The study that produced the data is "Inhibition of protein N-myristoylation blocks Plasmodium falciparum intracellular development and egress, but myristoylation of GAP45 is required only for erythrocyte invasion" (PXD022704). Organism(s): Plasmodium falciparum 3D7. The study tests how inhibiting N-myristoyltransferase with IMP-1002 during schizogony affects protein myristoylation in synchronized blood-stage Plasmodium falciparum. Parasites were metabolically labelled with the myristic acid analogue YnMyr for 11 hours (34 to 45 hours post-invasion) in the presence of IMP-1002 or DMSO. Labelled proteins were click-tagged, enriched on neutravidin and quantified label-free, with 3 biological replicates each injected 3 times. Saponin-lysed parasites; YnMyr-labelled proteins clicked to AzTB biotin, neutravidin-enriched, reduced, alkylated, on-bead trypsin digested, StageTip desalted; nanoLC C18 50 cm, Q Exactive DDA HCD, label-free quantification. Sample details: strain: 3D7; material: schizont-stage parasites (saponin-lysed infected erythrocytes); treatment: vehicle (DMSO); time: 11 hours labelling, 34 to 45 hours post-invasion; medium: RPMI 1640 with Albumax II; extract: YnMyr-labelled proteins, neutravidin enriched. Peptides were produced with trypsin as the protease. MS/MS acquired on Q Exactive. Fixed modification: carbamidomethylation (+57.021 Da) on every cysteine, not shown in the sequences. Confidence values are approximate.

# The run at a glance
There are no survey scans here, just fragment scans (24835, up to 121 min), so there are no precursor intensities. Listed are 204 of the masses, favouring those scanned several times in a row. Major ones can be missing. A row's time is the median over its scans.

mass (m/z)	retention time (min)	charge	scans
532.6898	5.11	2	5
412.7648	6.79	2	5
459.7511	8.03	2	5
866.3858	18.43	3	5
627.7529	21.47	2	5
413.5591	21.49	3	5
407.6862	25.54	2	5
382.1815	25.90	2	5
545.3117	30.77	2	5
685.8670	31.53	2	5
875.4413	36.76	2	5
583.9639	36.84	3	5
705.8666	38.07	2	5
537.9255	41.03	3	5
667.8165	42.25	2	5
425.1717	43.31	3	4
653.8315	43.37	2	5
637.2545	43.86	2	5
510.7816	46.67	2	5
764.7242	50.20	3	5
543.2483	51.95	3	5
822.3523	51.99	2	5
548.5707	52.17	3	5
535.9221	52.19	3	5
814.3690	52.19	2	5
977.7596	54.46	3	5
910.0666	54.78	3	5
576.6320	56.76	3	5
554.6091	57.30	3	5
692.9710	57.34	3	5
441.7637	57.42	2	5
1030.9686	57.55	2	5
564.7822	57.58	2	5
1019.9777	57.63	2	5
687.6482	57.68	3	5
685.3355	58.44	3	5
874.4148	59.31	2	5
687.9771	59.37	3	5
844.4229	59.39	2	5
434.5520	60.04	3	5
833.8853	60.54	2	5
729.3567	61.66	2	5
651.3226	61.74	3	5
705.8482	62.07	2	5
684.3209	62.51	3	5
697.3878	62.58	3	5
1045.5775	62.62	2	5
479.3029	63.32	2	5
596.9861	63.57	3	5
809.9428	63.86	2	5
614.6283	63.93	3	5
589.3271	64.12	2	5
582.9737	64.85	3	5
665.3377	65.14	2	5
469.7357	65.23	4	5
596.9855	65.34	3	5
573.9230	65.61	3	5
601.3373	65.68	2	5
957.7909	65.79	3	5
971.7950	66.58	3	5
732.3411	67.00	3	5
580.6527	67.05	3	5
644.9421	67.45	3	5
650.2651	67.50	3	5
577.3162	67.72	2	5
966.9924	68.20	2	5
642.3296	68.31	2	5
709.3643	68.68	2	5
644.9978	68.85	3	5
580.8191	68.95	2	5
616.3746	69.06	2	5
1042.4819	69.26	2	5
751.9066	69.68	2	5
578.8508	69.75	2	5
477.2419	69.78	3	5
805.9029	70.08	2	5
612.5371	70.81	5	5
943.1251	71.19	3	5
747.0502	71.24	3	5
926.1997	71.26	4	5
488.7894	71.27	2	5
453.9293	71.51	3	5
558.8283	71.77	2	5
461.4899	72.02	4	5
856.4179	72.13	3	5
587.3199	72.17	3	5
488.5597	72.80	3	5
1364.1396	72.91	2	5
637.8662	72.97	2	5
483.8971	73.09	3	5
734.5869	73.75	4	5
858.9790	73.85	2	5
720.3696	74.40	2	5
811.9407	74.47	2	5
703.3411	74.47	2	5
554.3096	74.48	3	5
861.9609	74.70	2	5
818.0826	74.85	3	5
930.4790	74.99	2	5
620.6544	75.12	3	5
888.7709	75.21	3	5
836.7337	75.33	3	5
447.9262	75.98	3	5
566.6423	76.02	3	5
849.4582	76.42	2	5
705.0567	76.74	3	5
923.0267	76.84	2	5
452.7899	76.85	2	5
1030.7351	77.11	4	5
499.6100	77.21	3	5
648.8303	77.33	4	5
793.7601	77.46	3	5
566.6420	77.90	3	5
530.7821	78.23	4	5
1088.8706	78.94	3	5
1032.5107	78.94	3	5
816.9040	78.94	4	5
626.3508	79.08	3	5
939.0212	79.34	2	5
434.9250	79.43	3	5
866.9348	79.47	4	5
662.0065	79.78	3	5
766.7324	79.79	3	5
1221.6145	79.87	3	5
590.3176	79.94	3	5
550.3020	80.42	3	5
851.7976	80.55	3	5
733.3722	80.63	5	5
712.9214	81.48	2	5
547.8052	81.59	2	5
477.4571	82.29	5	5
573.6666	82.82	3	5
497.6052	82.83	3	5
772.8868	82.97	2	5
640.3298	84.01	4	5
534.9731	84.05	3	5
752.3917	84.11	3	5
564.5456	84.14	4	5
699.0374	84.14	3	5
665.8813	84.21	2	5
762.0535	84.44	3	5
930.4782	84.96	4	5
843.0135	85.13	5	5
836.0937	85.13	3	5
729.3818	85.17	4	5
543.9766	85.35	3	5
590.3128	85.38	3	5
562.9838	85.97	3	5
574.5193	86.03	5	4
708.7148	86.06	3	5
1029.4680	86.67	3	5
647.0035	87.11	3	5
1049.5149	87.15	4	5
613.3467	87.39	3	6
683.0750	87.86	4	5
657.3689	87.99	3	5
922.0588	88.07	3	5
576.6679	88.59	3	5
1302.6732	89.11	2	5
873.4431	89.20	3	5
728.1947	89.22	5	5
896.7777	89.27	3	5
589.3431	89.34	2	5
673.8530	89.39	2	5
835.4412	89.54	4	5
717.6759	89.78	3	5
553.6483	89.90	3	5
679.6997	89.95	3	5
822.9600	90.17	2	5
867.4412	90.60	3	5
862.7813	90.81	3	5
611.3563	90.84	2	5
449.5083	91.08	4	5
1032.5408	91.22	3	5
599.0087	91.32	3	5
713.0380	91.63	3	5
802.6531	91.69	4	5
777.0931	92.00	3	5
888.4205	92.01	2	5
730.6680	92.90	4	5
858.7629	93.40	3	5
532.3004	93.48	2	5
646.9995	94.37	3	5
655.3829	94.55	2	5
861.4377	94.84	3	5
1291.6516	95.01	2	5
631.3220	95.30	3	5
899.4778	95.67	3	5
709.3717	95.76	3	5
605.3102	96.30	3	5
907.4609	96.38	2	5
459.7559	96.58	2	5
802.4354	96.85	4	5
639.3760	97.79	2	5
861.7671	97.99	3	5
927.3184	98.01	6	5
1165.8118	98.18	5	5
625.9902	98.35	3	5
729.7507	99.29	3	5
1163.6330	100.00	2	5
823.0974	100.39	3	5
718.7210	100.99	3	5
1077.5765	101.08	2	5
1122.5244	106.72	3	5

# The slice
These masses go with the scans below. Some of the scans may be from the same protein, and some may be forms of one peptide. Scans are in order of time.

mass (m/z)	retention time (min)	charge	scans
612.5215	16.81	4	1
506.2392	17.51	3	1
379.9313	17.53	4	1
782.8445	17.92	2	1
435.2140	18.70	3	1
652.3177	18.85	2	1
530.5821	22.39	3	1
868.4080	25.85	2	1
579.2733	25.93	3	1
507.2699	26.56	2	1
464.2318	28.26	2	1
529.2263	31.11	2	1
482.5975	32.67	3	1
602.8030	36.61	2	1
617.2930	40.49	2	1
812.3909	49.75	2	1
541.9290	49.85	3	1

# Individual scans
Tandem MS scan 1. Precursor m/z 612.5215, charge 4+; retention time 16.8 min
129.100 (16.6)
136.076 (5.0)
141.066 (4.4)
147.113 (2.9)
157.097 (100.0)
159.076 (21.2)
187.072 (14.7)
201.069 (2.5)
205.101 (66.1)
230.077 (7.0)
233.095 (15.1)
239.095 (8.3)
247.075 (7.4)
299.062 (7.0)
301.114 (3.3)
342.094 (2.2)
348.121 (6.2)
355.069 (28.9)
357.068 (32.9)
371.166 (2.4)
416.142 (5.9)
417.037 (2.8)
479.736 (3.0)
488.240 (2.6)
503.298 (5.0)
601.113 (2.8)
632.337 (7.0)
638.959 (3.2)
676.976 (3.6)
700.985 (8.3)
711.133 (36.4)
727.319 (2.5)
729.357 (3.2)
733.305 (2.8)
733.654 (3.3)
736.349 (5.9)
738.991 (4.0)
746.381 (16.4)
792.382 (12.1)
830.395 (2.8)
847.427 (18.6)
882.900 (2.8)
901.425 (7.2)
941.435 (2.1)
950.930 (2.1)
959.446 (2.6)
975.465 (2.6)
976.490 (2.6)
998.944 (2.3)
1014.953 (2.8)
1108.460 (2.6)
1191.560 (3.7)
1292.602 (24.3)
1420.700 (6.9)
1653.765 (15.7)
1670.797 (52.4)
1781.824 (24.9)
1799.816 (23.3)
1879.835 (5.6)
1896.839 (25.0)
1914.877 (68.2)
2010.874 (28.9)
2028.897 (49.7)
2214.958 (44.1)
Marked peaks: y1 147.113 | y4 503.298 | y5 632.337 | y6 746.381 | y7 847.427 | y8++ 488.240 | y10 1191.560 | y11 1292.602 | y12 1420.700 | y13++ 792.382 | y14 1670.797 | y15 1799.816 | y16 1914.877 | y16+++ 638.959 | y17 2028.897 | y17++ 1014.953 | y17+++ 676.976 | y19 2214.958 | y19+++ 738.991 | b2 233.095 | b3 348.121 | y6-NH3 729.357 | y7-NH3 830.395 | y8-NH3++ 479.736 | y14-NH3 1653.765 | y15-H2O 1781.824 | y16-H2O 1896.839 | y17-H2O 2010.874 | a2 205.101 | internal DA-CO 159.076 | internal DA 187.072 | internal ND 230.077 | internal MD 247.075 | internal DAN 301.114 | internal DAND 416.142 | immonium Y 136.076
Call: TMDANDESYKTSEQTNENNKK (99%)
Protein: Major facilitator superfamily-related transporter, putative (PF3D7_0614300, C6KSY4)

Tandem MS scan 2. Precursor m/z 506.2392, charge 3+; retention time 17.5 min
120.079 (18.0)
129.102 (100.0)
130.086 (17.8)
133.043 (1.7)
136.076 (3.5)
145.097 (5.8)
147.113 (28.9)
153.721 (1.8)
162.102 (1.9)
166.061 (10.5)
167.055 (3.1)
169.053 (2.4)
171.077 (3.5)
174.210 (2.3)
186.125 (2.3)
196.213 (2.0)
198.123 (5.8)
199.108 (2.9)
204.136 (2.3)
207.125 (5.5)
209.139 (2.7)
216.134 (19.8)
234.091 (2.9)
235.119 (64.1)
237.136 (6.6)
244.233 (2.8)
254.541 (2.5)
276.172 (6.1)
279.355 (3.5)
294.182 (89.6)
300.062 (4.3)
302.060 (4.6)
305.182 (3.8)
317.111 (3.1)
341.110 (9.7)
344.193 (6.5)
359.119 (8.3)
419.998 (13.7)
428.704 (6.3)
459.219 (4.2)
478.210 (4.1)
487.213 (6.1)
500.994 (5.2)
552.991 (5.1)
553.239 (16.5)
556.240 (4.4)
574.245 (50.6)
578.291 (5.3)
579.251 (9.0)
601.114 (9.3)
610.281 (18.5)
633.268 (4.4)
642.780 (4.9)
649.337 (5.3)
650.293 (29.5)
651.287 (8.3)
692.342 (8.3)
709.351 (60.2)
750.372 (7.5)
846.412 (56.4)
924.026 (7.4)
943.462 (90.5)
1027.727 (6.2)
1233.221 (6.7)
Marked peaks: y1 147.113 | y2 294.182 | y5 610.281 | y6 709.351 | y7 846.412 | y8 943.462 | y11++ 651.287 | b2 216.134 | b3 344.193 | b4 459.219 | b5 574.245 | y1-H2O 129.102 | y1-NH3 130.086 | y2-H2O 276.172 | y11-NH3++ 642.780 | b2-H2O 198.123 | b2-NH3 199.108 | b5-H2O 556.240 | internal PH-CO 207.125 | internal HV-CO 209.139 | internal PH 235.119 | internal HV 237.136 | internal SND 317.111 | internal QDD 359.119 | internal KQDD 487.213 | internal PHVSND 650.293 | immonium F 120.079
Call: SKQDDPHVSNDFK (99%)
Protein: Major facilitator superfamily-related transporter, putative (PF3D7_0614300, C6KSY4)

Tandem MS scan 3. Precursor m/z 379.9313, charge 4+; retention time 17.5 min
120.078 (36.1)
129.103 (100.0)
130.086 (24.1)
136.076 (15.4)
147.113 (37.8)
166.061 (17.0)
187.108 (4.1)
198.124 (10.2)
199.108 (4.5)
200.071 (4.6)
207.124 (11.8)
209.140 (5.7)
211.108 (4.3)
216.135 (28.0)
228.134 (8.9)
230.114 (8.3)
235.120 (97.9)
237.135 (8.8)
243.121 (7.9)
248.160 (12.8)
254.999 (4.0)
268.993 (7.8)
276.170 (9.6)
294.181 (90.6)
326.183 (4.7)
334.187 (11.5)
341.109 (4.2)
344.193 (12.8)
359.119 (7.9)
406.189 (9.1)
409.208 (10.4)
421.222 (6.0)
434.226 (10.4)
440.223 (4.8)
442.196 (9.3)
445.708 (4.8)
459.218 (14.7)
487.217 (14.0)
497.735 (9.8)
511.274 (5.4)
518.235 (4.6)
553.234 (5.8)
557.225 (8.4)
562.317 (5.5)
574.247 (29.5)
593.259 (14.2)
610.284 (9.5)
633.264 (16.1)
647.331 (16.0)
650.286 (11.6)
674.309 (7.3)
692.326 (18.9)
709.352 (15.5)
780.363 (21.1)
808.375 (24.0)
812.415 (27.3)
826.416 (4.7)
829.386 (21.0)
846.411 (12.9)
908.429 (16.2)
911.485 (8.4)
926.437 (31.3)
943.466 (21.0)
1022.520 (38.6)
The same neutral mass as scan 2, at another charge and at about the same time. The peaks in common include that scan's b4, b5, y1, y2, y5, y6, y7 and y8.
Marked peaks: y1 147.113 | y2 294.181 | y3 409.208 | y5 610.284 | y6 709.352 | y7 846.411 | y8 943.466 | b2 216.135 | b3 344.193 | b4 459.218 | b4++ 230.114 | b5 574.247 | b9++ 497.735 | y1-H2O 129.103 | y1-NH3 130.086 | y2-H2O 276.170 | y5-NH3 593.259 | y6-NH3 692.326 | y7-NH3 829.386 | y8-NH3 926.437 | b2-H2O 198.124 | b2-NH3 199.108 | b3-H2O 326.183 | b4-NH3 442.196 | b5-NH3 557.225 | b8-NH3++ 445.708 | internal VS 187.108 | internal PH-CO 207.124 | internal HV-CO 209.140 | internal PH 235.120 | internal HV 237.135 | internal PHV 334.187 | internal QDD 359.119 | internal PHVS 421.222 | internal KQDD 487.217 | internal PHVSND 650.286
Call: SKQDDPHVSNDFK (99%)
Protein: Major facilitator superfamily-related transporter, putative (PF3D7_0614300, C6KSY4)
Looks chimeric with: VQVSYKGETK (3+), giving b2 228.134 | y2 248.160 | y4 434.226 | y5 562.317 | y7 812.415 | y8 911.485

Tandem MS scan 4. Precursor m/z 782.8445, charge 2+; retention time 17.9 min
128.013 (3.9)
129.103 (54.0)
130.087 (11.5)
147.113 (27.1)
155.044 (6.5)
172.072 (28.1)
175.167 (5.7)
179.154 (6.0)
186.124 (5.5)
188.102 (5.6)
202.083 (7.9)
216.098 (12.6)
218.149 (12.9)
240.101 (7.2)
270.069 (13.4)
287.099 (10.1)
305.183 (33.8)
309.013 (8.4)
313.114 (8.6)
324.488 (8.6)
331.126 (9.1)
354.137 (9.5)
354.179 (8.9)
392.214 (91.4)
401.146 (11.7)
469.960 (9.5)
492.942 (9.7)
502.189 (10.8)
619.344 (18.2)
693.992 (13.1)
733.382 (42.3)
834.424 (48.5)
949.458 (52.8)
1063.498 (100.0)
Marked peaks: y1 147.113 | y2 218.149 | y3 305.183 | y4 392.214 | y6 619.344 | y7 733.382 | y8 834.424 | y9 949.458 | y10 1063.498 | b2 172.072 | b3 287.099 | b4 401.146 | b5 502.189 | y1-H2O 129.103 | y1-NH3 130.087 | b2-NH3 155.044 | b3-NH3 270.069 | internal NT-CO 188.102 | internal NT 216.098 | internal DNT-H2O 313.114 | internal DNT 331.126
Call: GNDNTNDTNNLSSAK (99%)
Protein: Major facilitator superfamily-related transporter, putative (PF3D7_0614300, C6KSY4)

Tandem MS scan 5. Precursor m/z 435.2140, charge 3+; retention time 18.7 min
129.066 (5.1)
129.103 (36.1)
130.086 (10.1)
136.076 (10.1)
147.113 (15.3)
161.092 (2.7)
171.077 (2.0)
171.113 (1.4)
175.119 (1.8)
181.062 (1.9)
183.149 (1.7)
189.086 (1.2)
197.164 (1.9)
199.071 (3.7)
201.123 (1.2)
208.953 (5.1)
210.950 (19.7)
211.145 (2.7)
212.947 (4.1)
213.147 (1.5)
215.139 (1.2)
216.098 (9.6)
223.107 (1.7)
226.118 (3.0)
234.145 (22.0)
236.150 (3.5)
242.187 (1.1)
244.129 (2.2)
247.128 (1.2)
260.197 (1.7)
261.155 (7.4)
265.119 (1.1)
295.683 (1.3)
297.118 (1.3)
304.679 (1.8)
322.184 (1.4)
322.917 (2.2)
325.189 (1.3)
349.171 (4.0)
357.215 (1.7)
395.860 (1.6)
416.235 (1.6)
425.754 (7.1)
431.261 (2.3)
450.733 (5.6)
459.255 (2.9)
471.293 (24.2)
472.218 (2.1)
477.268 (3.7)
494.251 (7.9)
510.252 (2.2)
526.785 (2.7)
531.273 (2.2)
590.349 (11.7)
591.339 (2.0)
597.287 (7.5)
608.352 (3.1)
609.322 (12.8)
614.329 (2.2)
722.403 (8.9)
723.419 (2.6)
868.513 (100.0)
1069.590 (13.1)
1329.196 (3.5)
Marked peaks: y1 147.113 | y2 261.155 | y4 471.293 | y4++ 236.150 | y5 608.352 | y5++ 304.679 | y7++ 450.733 | y8++ 494.251 | b2 216.098 | y1-H2O 129.103 | y1-NH3 130.086 | y2-NH3 244.129 | y3-NH3 357.215 | b2-NH3 199.071 | internal PLN 325.189 | immonium Y 136.076
Call: TNTSYEHPLNK (99%)
Protein: Major facilitator superfamily-related transporter, putative (PF3D7_0614300, C6KSY4)
Looks chimeric with: KLENEVLKDSK (3+), giving y2 234.145 | b2 242.187 | y3 349.171 | y4 477.268 | y5 590.349 | b9 1069.590

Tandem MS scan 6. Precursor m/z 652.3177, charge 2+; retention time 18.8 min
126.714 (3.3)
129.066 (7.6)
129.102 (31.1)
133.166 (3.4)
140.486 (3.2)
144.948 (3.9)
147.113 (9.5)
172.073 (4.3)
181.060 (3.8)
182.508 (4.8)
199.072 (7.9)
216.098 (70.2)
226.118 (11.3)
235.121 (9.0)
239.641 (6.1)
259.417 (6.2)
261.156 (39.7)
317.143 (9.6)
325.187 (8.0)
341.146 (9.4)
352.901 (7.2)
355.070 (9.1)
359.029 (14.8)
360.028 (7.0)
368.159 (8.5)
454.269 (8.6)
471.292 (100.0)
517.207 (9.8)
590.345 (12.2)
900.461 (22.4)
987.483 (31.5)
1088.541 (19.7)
The same neutral mass as scan 5, at another charge and at about the same time. Recurring here: that scan's b2, y1, y2 and y4.
Marked peaks: y1 147.113 | y2 261.156 | y4 471.292 | y7 900.461 | y8 987.483 | y9 1088.541 | b2 216.098 | b3 317.143 | y1-H2O 129.102 | y4-NH3 454.269 | b2-NH3 199.072 | internal HP 235.121 | internal PLN 325.187 | internal SYEH 517.207
Call: TNTSYEHPLNK (99%)
Protein: Major facilitator superfamily-related transporter, putative (PF3D7_0614300, C6KSY4)

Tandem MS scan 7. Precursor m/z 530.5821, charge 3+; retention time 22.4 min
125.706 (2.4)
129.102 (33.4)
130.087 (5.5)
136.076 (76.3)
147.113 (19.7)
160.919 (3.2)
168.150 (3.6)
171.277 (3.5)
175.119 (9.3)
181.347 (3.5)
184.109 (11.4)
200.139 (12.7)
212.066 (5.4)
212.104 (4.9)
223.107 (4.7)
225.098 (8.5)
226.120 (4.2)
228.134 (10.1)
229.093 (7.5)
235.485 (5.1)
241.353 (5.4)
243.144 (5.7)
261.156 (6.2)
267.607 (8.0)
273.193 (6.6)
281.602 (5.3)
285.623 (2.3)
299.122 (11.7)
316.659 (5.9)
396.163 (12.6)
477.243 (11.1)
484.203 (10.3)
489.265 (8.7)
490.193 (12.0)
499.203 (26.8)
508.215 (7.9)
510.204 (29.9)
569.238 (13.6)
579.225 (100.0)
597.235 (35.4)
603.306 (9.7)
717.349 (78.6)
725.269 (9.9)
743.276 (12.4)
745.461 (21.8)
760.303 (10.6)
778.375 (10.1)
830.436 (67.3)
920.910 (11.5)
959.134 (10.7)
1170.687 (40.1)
Marked peaks: y1 147.113 | y4 489.265 | y5 603.306 | y6 717.349 | y7 830.436 | b2 225.098 | b4 396.163 | b5 510.204 | b6 597.235 | b6++ 299.122 | b7 760.303 | y1-H2O 129.102 | y1-NH3 130.087 | b6-H2O 579.225 | b7-NH3 743.276 | internal IN-CO 200.139 | internal IN 228.134 | internal NN 229.093 | immonium Y 136.076
Call: HSGNNSYINNNLDK (99%)
Protein: Major facilitator superfamily-related transporter, putative (PF3D7_0614300, C6KSY4)

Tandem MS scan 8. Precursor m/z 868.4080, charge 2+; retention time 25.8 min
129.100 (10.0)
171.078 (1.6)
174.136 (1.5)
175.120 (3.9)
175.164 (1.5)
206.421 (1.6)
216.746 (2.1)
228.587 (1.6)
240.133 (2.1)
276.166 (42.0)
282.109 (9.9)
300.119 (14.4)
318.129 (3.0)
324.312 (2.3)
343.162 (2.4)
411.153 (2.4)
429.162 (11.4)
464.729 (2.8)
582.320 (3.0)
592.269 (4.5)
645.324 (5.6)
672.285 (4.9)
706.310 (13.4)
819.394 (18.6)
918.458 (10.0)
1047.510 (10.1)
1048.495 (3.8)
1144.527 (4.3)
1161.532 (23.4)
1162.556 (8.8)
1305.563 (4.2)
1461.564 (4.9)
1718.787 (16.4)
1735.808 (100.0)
Marked peaks: y1 175.120 | y2 276.166 | y5 592.269 | y6 706.310 | y7 819.394 | y8 918.458 | y9 1047.510 | y10 1161.532 | y11++ 645.324 | b3 318.129 | b10 1144.527 | b3-H2O 300.119 | b4-H2O 429.162 | b6-NH3 672.285 | precursor 1735.808 | internal NEV 343.162
Call: [Acetyl]-SSTEKNEVINSNDTR (99%)
Protein: Major facilitator superfamily-related transporter, putative (PF3D7_0614300, C6KSY4)

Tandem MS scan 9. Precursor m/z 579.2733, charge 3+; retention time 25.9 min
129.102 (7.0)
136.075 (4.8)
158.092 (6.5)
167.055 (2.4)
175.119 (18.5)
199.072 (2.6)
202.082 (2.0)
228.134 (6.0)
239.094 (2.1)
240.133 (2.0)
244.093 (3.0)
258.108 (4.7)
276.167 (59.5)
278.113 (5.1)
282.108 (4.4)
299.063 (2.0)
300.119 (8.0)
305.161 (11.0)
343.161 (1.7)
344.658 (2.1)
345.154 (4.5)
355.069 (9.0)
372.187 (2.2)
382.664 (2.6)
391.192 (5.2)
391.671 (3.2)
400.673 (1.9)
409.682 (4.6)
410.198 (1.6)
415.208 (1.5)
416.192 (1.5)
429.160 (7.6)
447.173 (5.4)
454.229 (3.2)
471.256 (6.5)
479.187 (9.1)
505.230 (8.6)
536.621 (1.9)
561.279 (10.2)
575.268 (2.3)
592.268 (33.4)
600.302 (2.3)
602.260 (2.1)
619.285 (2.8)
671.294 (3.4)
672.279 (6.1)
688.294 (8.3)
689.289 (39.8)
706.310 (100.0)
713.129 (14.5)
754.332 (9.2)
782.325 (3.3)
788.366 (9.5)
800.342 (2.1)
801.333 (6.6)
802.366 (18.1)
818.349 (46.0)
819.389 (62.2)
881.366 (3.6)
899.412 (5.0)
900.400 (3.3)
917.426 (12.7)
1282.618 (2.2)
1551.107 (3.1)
Same neutral mass as scan 8, at another charge and at about the same time. The peaks in common include that scan's y1, y2, y5, y6 and y7.
Marked peaks: y1 175.119 | y2 276.167 | y3 391.192 | y4 505.230 | y5 592.268 | y6 706.310 | y7 819.389 | y7++ 410.198 | b4 447.173 | b5 575.268 | b6++ 345.154 | b7 818.349 | b7++ 409.682 | b8 917.426 | y1-NH3 158.092 | y6-H2O 688.294 | y6-NH3 689.289 | y6-H2O++ 344.658 | y7-NH3 802.366 | b2-H2O 199.072 | b3-H2O 300.119 | b4-H2O 429.160 | b6-H2O 671.294 | b6-NH3 672.279 | b7-H2O 800.342 | b7-NH3 801.333 | b7-H2O++ 400.673 | b8-H2O 899.412 | b8-NH3 900.400 | internal NS 202.082 | internal IN 228.134 | internal NE 244.093 | internal NEV 343.161 | internal EKN 372.187 | internal KNEV 471.256
Call: [Acetyl]-SSTEKNEVINSNDTR (99%)
Protein: Major facilitator superfamily-related transporter, putative (PF3D7_0614300, C6KSY4)

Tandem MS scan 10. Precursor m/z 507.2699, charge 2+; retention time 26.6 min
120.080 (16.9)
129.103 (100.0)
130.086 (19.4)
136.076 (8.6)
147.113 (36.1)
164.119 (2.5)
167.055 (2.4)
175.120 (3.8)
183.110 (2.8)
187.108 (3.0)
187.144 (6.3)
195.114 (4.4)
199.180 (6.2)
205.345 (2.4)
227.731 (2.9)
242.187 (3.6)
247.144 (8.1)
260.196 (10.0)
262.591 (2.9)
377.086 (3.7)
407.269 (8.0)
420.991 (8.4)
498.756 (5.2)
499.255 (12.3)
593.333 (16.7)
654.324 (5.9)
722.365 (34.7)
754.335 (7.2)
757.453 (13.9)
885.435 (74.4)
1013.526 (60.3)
Marked peaks: y1 147.113 | y2 260.196 | y3 407.269 | y5 593.333 | y6 722.365 | y7 885.435 | b6 754.335 | y1-H2O 129.103 | y1-NH3 130.086 | y2-H2O 242.187 | precursor-NH3++ 498.756 | precursor 1013.526 | immonium F 120.080 | immonium Y 136.076
Call: KYEGEFLK (99%)
Protein: Major facilitator superfamily-related transporter, putative (PF3D7_0614300, C6KSY4)

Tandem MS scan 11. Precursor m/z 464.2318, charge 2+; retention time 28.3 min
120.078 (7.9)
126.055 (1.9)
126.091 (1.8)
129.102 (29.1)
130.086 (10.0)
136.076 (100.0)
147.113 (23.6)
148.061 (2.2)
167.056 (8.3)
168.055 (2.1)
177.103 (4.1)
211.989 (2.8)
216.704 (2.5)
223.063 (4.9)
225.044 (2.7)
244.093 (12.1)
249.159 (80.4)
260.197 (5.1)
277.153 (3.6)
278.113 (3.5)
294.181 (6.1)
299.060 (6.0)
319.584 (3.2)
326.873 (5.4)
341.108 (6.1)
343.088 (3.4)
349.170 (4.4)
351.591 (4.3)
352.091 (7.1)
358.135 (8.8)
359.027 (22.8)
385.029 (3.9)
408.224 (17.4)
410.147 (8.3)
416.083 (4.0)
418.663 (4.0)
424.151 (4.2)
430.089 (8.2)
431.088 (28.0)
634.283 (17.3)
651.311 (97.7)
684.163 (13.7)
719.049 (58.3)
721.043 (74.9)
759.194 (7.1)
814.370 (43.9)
Marked peaks: y1 147.113 | y2 294.181 | y3 408.224 | y5 651.311 | y6 814.370 | b2 277.153 | b5 634.283 | y1-H2O 129.102 | y1-NH3 130.086 | a2 249.159 | internal NE 244.093 | internal YN 278.113 | internal NEN 358.135 | immonium Y 136.076
Call: LYNENFK (95%)
Protein: Major facilitator superfamily-related transporter, putative (PF3D7_0614300, C6KSY4)

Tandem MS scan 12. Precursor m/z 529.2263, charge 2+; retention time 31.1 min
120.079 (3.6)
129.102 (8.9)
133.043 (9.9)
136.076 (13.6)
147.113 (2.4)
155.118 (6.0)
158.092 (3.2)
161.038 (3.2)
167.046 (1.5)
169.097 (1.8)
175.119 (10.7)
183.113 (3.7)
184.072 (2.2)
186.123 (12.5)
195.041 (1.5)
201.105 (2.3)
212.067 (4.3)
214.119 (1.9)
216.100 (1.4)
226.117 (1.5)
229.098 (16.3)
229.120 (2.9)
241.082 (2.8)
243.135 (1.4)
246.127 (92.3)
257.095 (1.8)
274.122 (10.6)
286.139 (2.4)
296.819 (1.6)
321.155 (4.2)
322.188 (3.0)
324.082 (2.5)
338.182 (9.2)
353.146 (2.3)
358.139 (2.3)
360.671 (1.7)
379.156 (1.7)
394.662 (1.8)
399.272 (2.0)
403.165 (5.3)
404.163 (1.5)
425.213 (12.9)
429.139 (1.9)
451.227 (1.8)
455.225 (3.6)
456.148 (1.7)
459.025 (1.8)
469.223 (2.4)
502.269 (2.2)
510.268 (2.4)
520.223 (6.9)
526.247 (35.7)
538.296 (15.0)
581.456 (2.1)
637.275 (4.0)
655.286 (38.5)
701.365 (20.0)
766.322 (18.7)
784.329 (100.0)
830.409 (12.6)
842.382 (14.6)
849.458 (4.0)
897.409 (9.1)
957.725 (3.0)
Marked peaks: y1 175.119 | y2 338.182 | y3 469.223 | y4 526.247 | y5 655.286 | y6 784.329 | y7 897.409 | b2 274.122 | b3 403.165 | y1-NH3 158.092 | y2-NH3 321.155 | y5-H2O 637.275 | y6-H2O 766.322 | a1 133.043 | a2 246.127 | precursor-H2O++ 520.223 | internal LE 243.135 | immonium Y 136.076
Call: CLEEGMYR (99%)
Protein: Major facilitator superfamily-related transporter, putative (PF3D7_0614300, C6KSY4)

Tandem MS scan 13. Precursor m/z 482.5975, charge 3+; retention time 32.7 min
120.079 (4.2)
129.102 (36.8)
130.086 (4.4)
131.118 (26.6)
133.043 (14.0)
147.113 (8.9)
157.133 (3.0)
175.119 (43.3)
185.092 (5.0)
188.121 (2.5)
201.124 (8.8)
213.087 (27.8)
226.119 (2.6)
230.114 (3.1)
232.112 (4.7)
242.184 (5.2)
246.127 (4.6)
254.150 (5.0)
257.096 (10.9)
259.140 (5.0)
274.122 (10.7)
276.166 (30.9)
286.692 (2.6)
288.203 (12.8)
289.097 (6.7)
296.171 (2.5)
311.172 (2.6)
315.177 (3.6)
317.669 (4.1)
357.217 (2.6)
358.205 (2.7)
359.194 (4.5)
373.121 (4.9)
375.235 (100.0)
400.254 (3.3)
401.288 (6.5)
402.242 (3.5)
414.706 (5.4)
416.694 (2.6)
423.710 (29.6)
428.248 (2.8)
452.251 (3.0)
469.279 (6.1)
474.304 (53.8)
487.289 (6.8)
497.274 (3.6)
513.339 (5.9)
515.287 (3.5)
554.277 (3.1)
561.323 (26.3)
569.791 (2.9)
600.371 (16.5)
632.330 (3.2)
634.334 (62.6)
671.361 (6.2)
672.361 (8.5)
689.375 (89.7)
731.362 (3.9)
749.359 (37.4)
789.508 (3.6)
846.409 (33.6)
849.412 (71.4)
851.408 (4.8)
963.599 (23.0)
Marked peaks: y1 175.119 | y2 276.166 | y3 375.235 | y3++ 188.121 | y4 474.304 | y5 634.334 | y5++ 317.669 | y6 749.359 | y7 846.409 | y7++ 423.710 | b2 242.184 | b4 400.254 | b5 513.339 | b6 600.371 | y2-NH3 259.140 | y3-NH3 358.205 | y7-H2O++ 414.706 | internal SP 185.092 | internal LS 201.124 | internal PD 213.087 | internal GTLS 359.194 | immonium C(cam) 133.043
Call: IKGTLSPDCVVTR (98%)
Protein: Major facilitator superfamily-related transporter, putative (PF3D7_0614300, C6KSY4)

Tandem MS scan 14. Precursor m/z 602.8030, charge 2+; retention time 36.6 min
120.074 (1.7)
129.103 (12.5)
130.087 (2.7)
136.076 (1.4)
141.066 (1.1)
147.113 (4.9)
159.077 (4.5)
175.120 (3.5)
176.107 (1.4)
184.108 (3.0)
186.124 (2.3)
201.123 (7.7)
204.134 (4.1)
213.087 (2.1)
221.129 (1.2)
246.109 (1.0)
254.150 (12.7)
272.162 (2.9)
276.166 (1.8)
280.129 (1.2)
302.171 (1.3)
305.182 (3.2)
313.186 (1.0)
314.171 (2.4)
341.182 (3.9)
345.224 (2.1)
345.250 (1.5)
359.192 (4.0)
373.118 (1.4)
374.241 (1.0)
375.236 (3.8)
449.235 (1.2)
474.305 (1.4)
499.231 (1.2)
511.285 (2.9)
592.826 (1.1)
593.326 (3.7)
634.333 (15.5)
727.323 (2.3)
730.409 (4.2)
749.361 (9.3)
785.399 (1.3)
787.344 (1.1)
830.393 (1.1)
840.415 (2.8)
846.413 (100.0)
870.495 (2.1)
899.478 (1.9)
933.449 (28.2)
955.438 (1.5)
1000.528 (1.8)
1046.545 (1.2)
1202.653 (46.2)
Compared with scan 13, this peptide measures about 241.18 Da lighter. The peaks in common include that scan's y1, y2, y3, y4, y5, y6 and y7. Shifted by that mass: scan 13's b4 to 159.077 (b2 here), b5 to 272.162 (b3 here), b6 to 359.192 (b4 here).
Marked peaks: y1 175.120 | y2 276.166 | y3 375.236 | y4 474.305 | y5 634.333 | y6 749.361 | y7 846.413 | y8 933.449 | y9 1046.545 | b2 159.077 | b3 272.162 | b4 359.192 | b2-H2O 141.066 | b3-H2O 254.150 | b4-H2O 341.182 | internal LS 201.123 | internal PD 213.087 | internal TLS 302.171 | internal PDC 373.118
Call: GTLSPDCVVTR (99%)
Protein: Major facilitator superfamily-related transporter, putative (PF3D7_0614300, C6KSY4)

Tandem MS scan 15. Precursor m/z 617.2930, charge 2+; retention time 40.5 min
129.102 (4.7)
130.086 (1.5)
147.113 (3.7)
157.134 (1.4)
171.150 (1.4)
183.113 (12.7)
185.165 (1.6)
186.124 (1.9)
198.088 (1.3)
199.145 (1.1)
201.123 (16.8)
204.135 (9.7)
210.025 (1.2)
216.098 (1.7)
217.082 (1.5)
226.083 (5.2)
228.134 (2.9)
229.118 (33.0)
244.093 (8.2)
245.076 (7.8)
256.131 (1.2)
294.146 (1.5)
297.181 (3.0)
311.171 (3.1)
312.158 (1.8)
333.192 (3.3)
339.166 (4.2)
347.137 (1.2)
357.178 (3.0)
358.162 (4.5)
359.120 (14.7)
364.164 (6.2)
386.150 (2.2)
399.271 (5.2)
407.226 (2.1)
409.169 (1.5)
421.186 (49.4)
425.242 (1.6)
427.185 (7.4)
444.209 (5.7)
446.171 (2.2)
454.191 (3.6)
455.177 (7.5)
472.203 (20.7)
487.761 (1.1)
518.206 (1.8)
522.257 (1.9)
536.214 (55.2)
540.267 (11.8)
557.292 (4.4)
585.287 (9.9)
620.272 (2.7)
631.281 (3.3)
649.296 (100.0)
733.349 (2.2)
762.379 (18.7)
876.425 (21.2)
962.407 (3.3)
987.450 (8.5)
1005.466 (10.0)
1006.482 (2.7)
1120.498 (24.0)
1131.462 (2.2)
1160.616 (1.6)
Marked peaks: y1 147.113 | y2 204.135 | y3 364.164 | y4 421.186 | y5 536.214 | y6 649.296 | y7 762.379 | y8 876.425 | y9 1005.466 | y10 1120.498 | b2 229.118 | b3 358.162 | b4 472.203 | b5 585.287 | y1-H2O 129.102 | y1-NH3 130.086 | y2-H2O 186.124 | y3-NH3 347.137 | y5-H2O 518.206 | y6-H2O 631.281 | y9-H2O 987.450 | b4-H2O 454.191 | b4-NH3 455.177 | a2 201.123 | a4 444.209 | a5 557.292 | internal EN-CO 216.098 | internal DE-CO 217.082 | internal EN-H2O 226.083 | internal NI 228.134 | internal EN 244.093 | internal DE 245.076 | internal ENI-H2O 339.166 | internal ENI 357.178 | internal DEN 359.120 | internal IDGC 446.171
Call: IDENIIDGCGK (99%)
Protein: Major facilitator superfamily-related transporter, putative (PF3D7_0614300, C6KSY4)

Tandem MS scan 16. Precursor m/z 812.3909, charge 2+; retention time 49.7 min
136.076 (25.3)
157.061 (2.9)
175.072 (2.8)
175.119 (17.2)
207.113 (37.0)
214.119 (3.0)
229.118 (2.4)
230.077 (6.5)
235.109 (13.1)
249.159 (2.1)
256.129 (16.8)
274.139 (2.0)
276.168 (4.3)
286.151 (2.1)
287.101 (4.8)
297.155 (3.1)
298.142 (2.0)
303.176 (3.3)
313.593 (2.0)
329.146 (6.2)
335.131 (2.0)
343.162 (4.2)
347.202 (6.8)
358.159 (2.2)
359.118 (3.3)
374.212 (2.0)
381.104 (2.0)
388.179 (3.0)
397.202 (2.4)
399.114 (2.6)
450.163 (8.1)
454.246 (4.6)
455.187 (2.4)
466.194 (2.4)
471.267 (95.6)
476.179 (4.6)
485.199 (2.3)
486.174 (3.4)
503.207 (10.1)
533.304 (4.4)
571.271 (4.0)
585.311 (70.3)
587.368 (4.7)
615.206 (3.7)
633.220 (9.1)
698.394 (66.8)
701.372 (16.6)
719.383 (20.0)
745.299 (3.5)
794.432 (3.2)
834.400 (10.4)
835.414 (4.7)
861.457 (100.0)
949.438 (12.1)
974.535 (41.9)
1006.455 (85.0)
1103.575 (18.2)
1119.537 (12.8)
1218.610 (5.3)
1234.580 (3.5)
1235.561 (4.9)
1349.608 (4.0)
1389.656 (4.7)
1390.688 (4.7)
Marked peaks: y1 175.119 | y2 303.176 | y3 374.212 | y4 471.267 | y5 585.311 | y6 698.394 | y7 861.457 | y8 974.535 | y9 1103.575 | y10 1218.610 | y12 1389.656 | b2 235.109 | y2-NH3 286.151 | y4-NH3 454.246 | b6-NH3 633.220 | a2 207.113 | internal ND 230.077 | internal GND 287.101 | internal PAQ 297.155 | internal DEL 358.159 | internal NDE 359.118 | internal YGND 450.163 | immonium Y 136.076
Call: AYGNDELYLNPAQR (99%)
Protein: Major facilitator superfamily-related transporter, putative (PF3D7_0614300, C6KSY4)

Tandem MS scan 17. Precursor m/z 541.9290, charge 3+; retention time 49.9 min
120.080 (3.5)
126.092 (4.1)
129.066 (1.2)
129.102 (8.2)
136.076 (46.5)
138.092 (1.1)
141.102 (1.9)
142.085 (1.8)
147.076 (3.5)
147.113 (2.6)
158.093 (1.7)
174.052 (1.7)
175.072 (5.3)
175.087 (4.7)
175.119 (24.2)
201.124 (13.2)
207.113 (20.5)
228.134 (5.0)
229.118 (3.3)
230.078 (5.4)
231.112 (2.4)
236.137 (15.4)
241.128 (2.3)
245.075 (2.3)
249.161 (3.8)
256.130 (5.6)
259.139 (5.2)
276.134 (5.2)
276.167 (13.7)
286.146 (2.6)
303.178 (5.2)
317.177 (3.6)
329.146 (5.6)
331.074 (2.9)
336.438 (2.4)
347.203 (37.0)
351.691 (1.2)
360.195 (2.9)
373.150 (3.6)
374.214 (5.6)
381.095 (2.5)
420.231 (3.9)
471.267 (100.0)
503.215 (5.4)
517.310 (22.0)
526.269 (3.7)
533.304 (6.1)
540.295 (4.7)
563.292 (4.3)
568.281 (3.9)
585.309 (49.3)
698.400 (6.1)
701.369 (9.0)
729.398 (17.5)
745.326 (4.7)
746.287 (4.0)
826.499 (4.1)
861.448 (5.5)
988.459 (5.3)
The same neutral mass as scan 16, in a different charge state and at about the same time. Recurring here: scan 16's y1, y2, y3, y4, y5 and y6.
Marked peaks: y1 175.119 | y2 303.178 | y3 374.214 | y4 471.267 | y4++ 236.137 | y5 585.309 | y6 698.400 | y1-NH3 158.093 | y5-NH3 568.281 | a2 207.113 | internal LN 228.134 | internal ND 230.078 | internal DE 245.075 | immonium Y 136.076
Call: AYGNDELYLNPAQR (99%)
Protein: Major facilitator superfamily-related transporter, putative (PF3D7_0614300, C6KSY4)

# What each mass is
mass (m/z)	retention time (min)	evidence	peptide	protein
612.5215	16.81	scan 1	TMDANDESYKTSEQTNENNKK	Major facilitator superfamily-related transporter, putative (C6KSY4)
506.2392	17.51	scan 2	SKQDDPHVSNDFK	Major facilitator superfamily-related transporter, putative (C6KSY4)
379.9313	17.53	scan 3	SKQDDPHVSNDFK	Major facilitator superfamily-related transporter, putative (C6KSY4)
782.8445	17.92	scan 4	GNDNTNDTNNLSSAK	Major facilitator superfamily-related transporter, putative (C6KSY4)
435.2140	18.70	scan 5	TNTSYEHPLNK	Major facilitator superfamily-related transporter, putative (C6KSY4)
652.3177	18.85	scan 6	TNTSYEHPLNK	Major facilitator superfamily-related transporter, putative (C6KSY4)
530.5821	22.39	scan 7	HSGNNSYINNNLDK	Major facilitator superfamily-related transporter, putative (C6KSY4)
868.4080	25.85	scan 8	[Acetyl]-SSTEKNEVINSNDTR	Major facilitator superfamily-related transporter, putative (C6KSY4)
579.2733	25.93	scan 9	[Acetyl]-SSTEKNEVINSNDTR	Major facilitator superfamily-related transporter, putative (C6KSY4)
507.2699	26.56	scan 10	KYEGEFLK	Major facilitator superfamily-related transporter, putative (C6KSY4)
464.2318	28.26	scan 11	LYNENFK	Major facilitator superfamily-related transporter, putative (C6KSY4)
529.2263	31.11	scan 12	CLEEGMYR	Major facilitator superfamily-related transporter, putative (C6KSY4)
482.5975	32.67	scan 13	IKGTLSPDCVVTR	Major facilitator superfamily-related transporter, putative (C6KSY4)
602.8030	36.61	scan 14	GTLSPDCVVTR	Major facilitator superfamily-related transporter, putative (C6KSY4)
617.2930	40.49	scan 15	IDENIIDGCGK	Major facilitator superfamily-related transporter, putative (C6KSY4)
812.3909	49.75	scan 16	AYGNDELYLNPAQR	Major facilitator superfamily-related transporter, putative (C6KSY4)
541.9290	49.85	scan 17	AYGNDELYLNPAQR	Major facilitator superfamily-related transporter, putative (C6KSY4)

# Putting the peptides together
- Scans 1, 2, 3, 4, 5, 6, 7, 8, 9, 10, 11, 12, 13, 14, 15, 16 and 17: 13 peptides of Major facilitator superfamily-related transporter, putative (PF3D7_0614300, C6KSY4). These scans cover residues 2-16, 24-31, 46-56, 290-297, 313-346, 395-420, 456-462, 525-538, 544-557 and 786-798 of its 853 residues.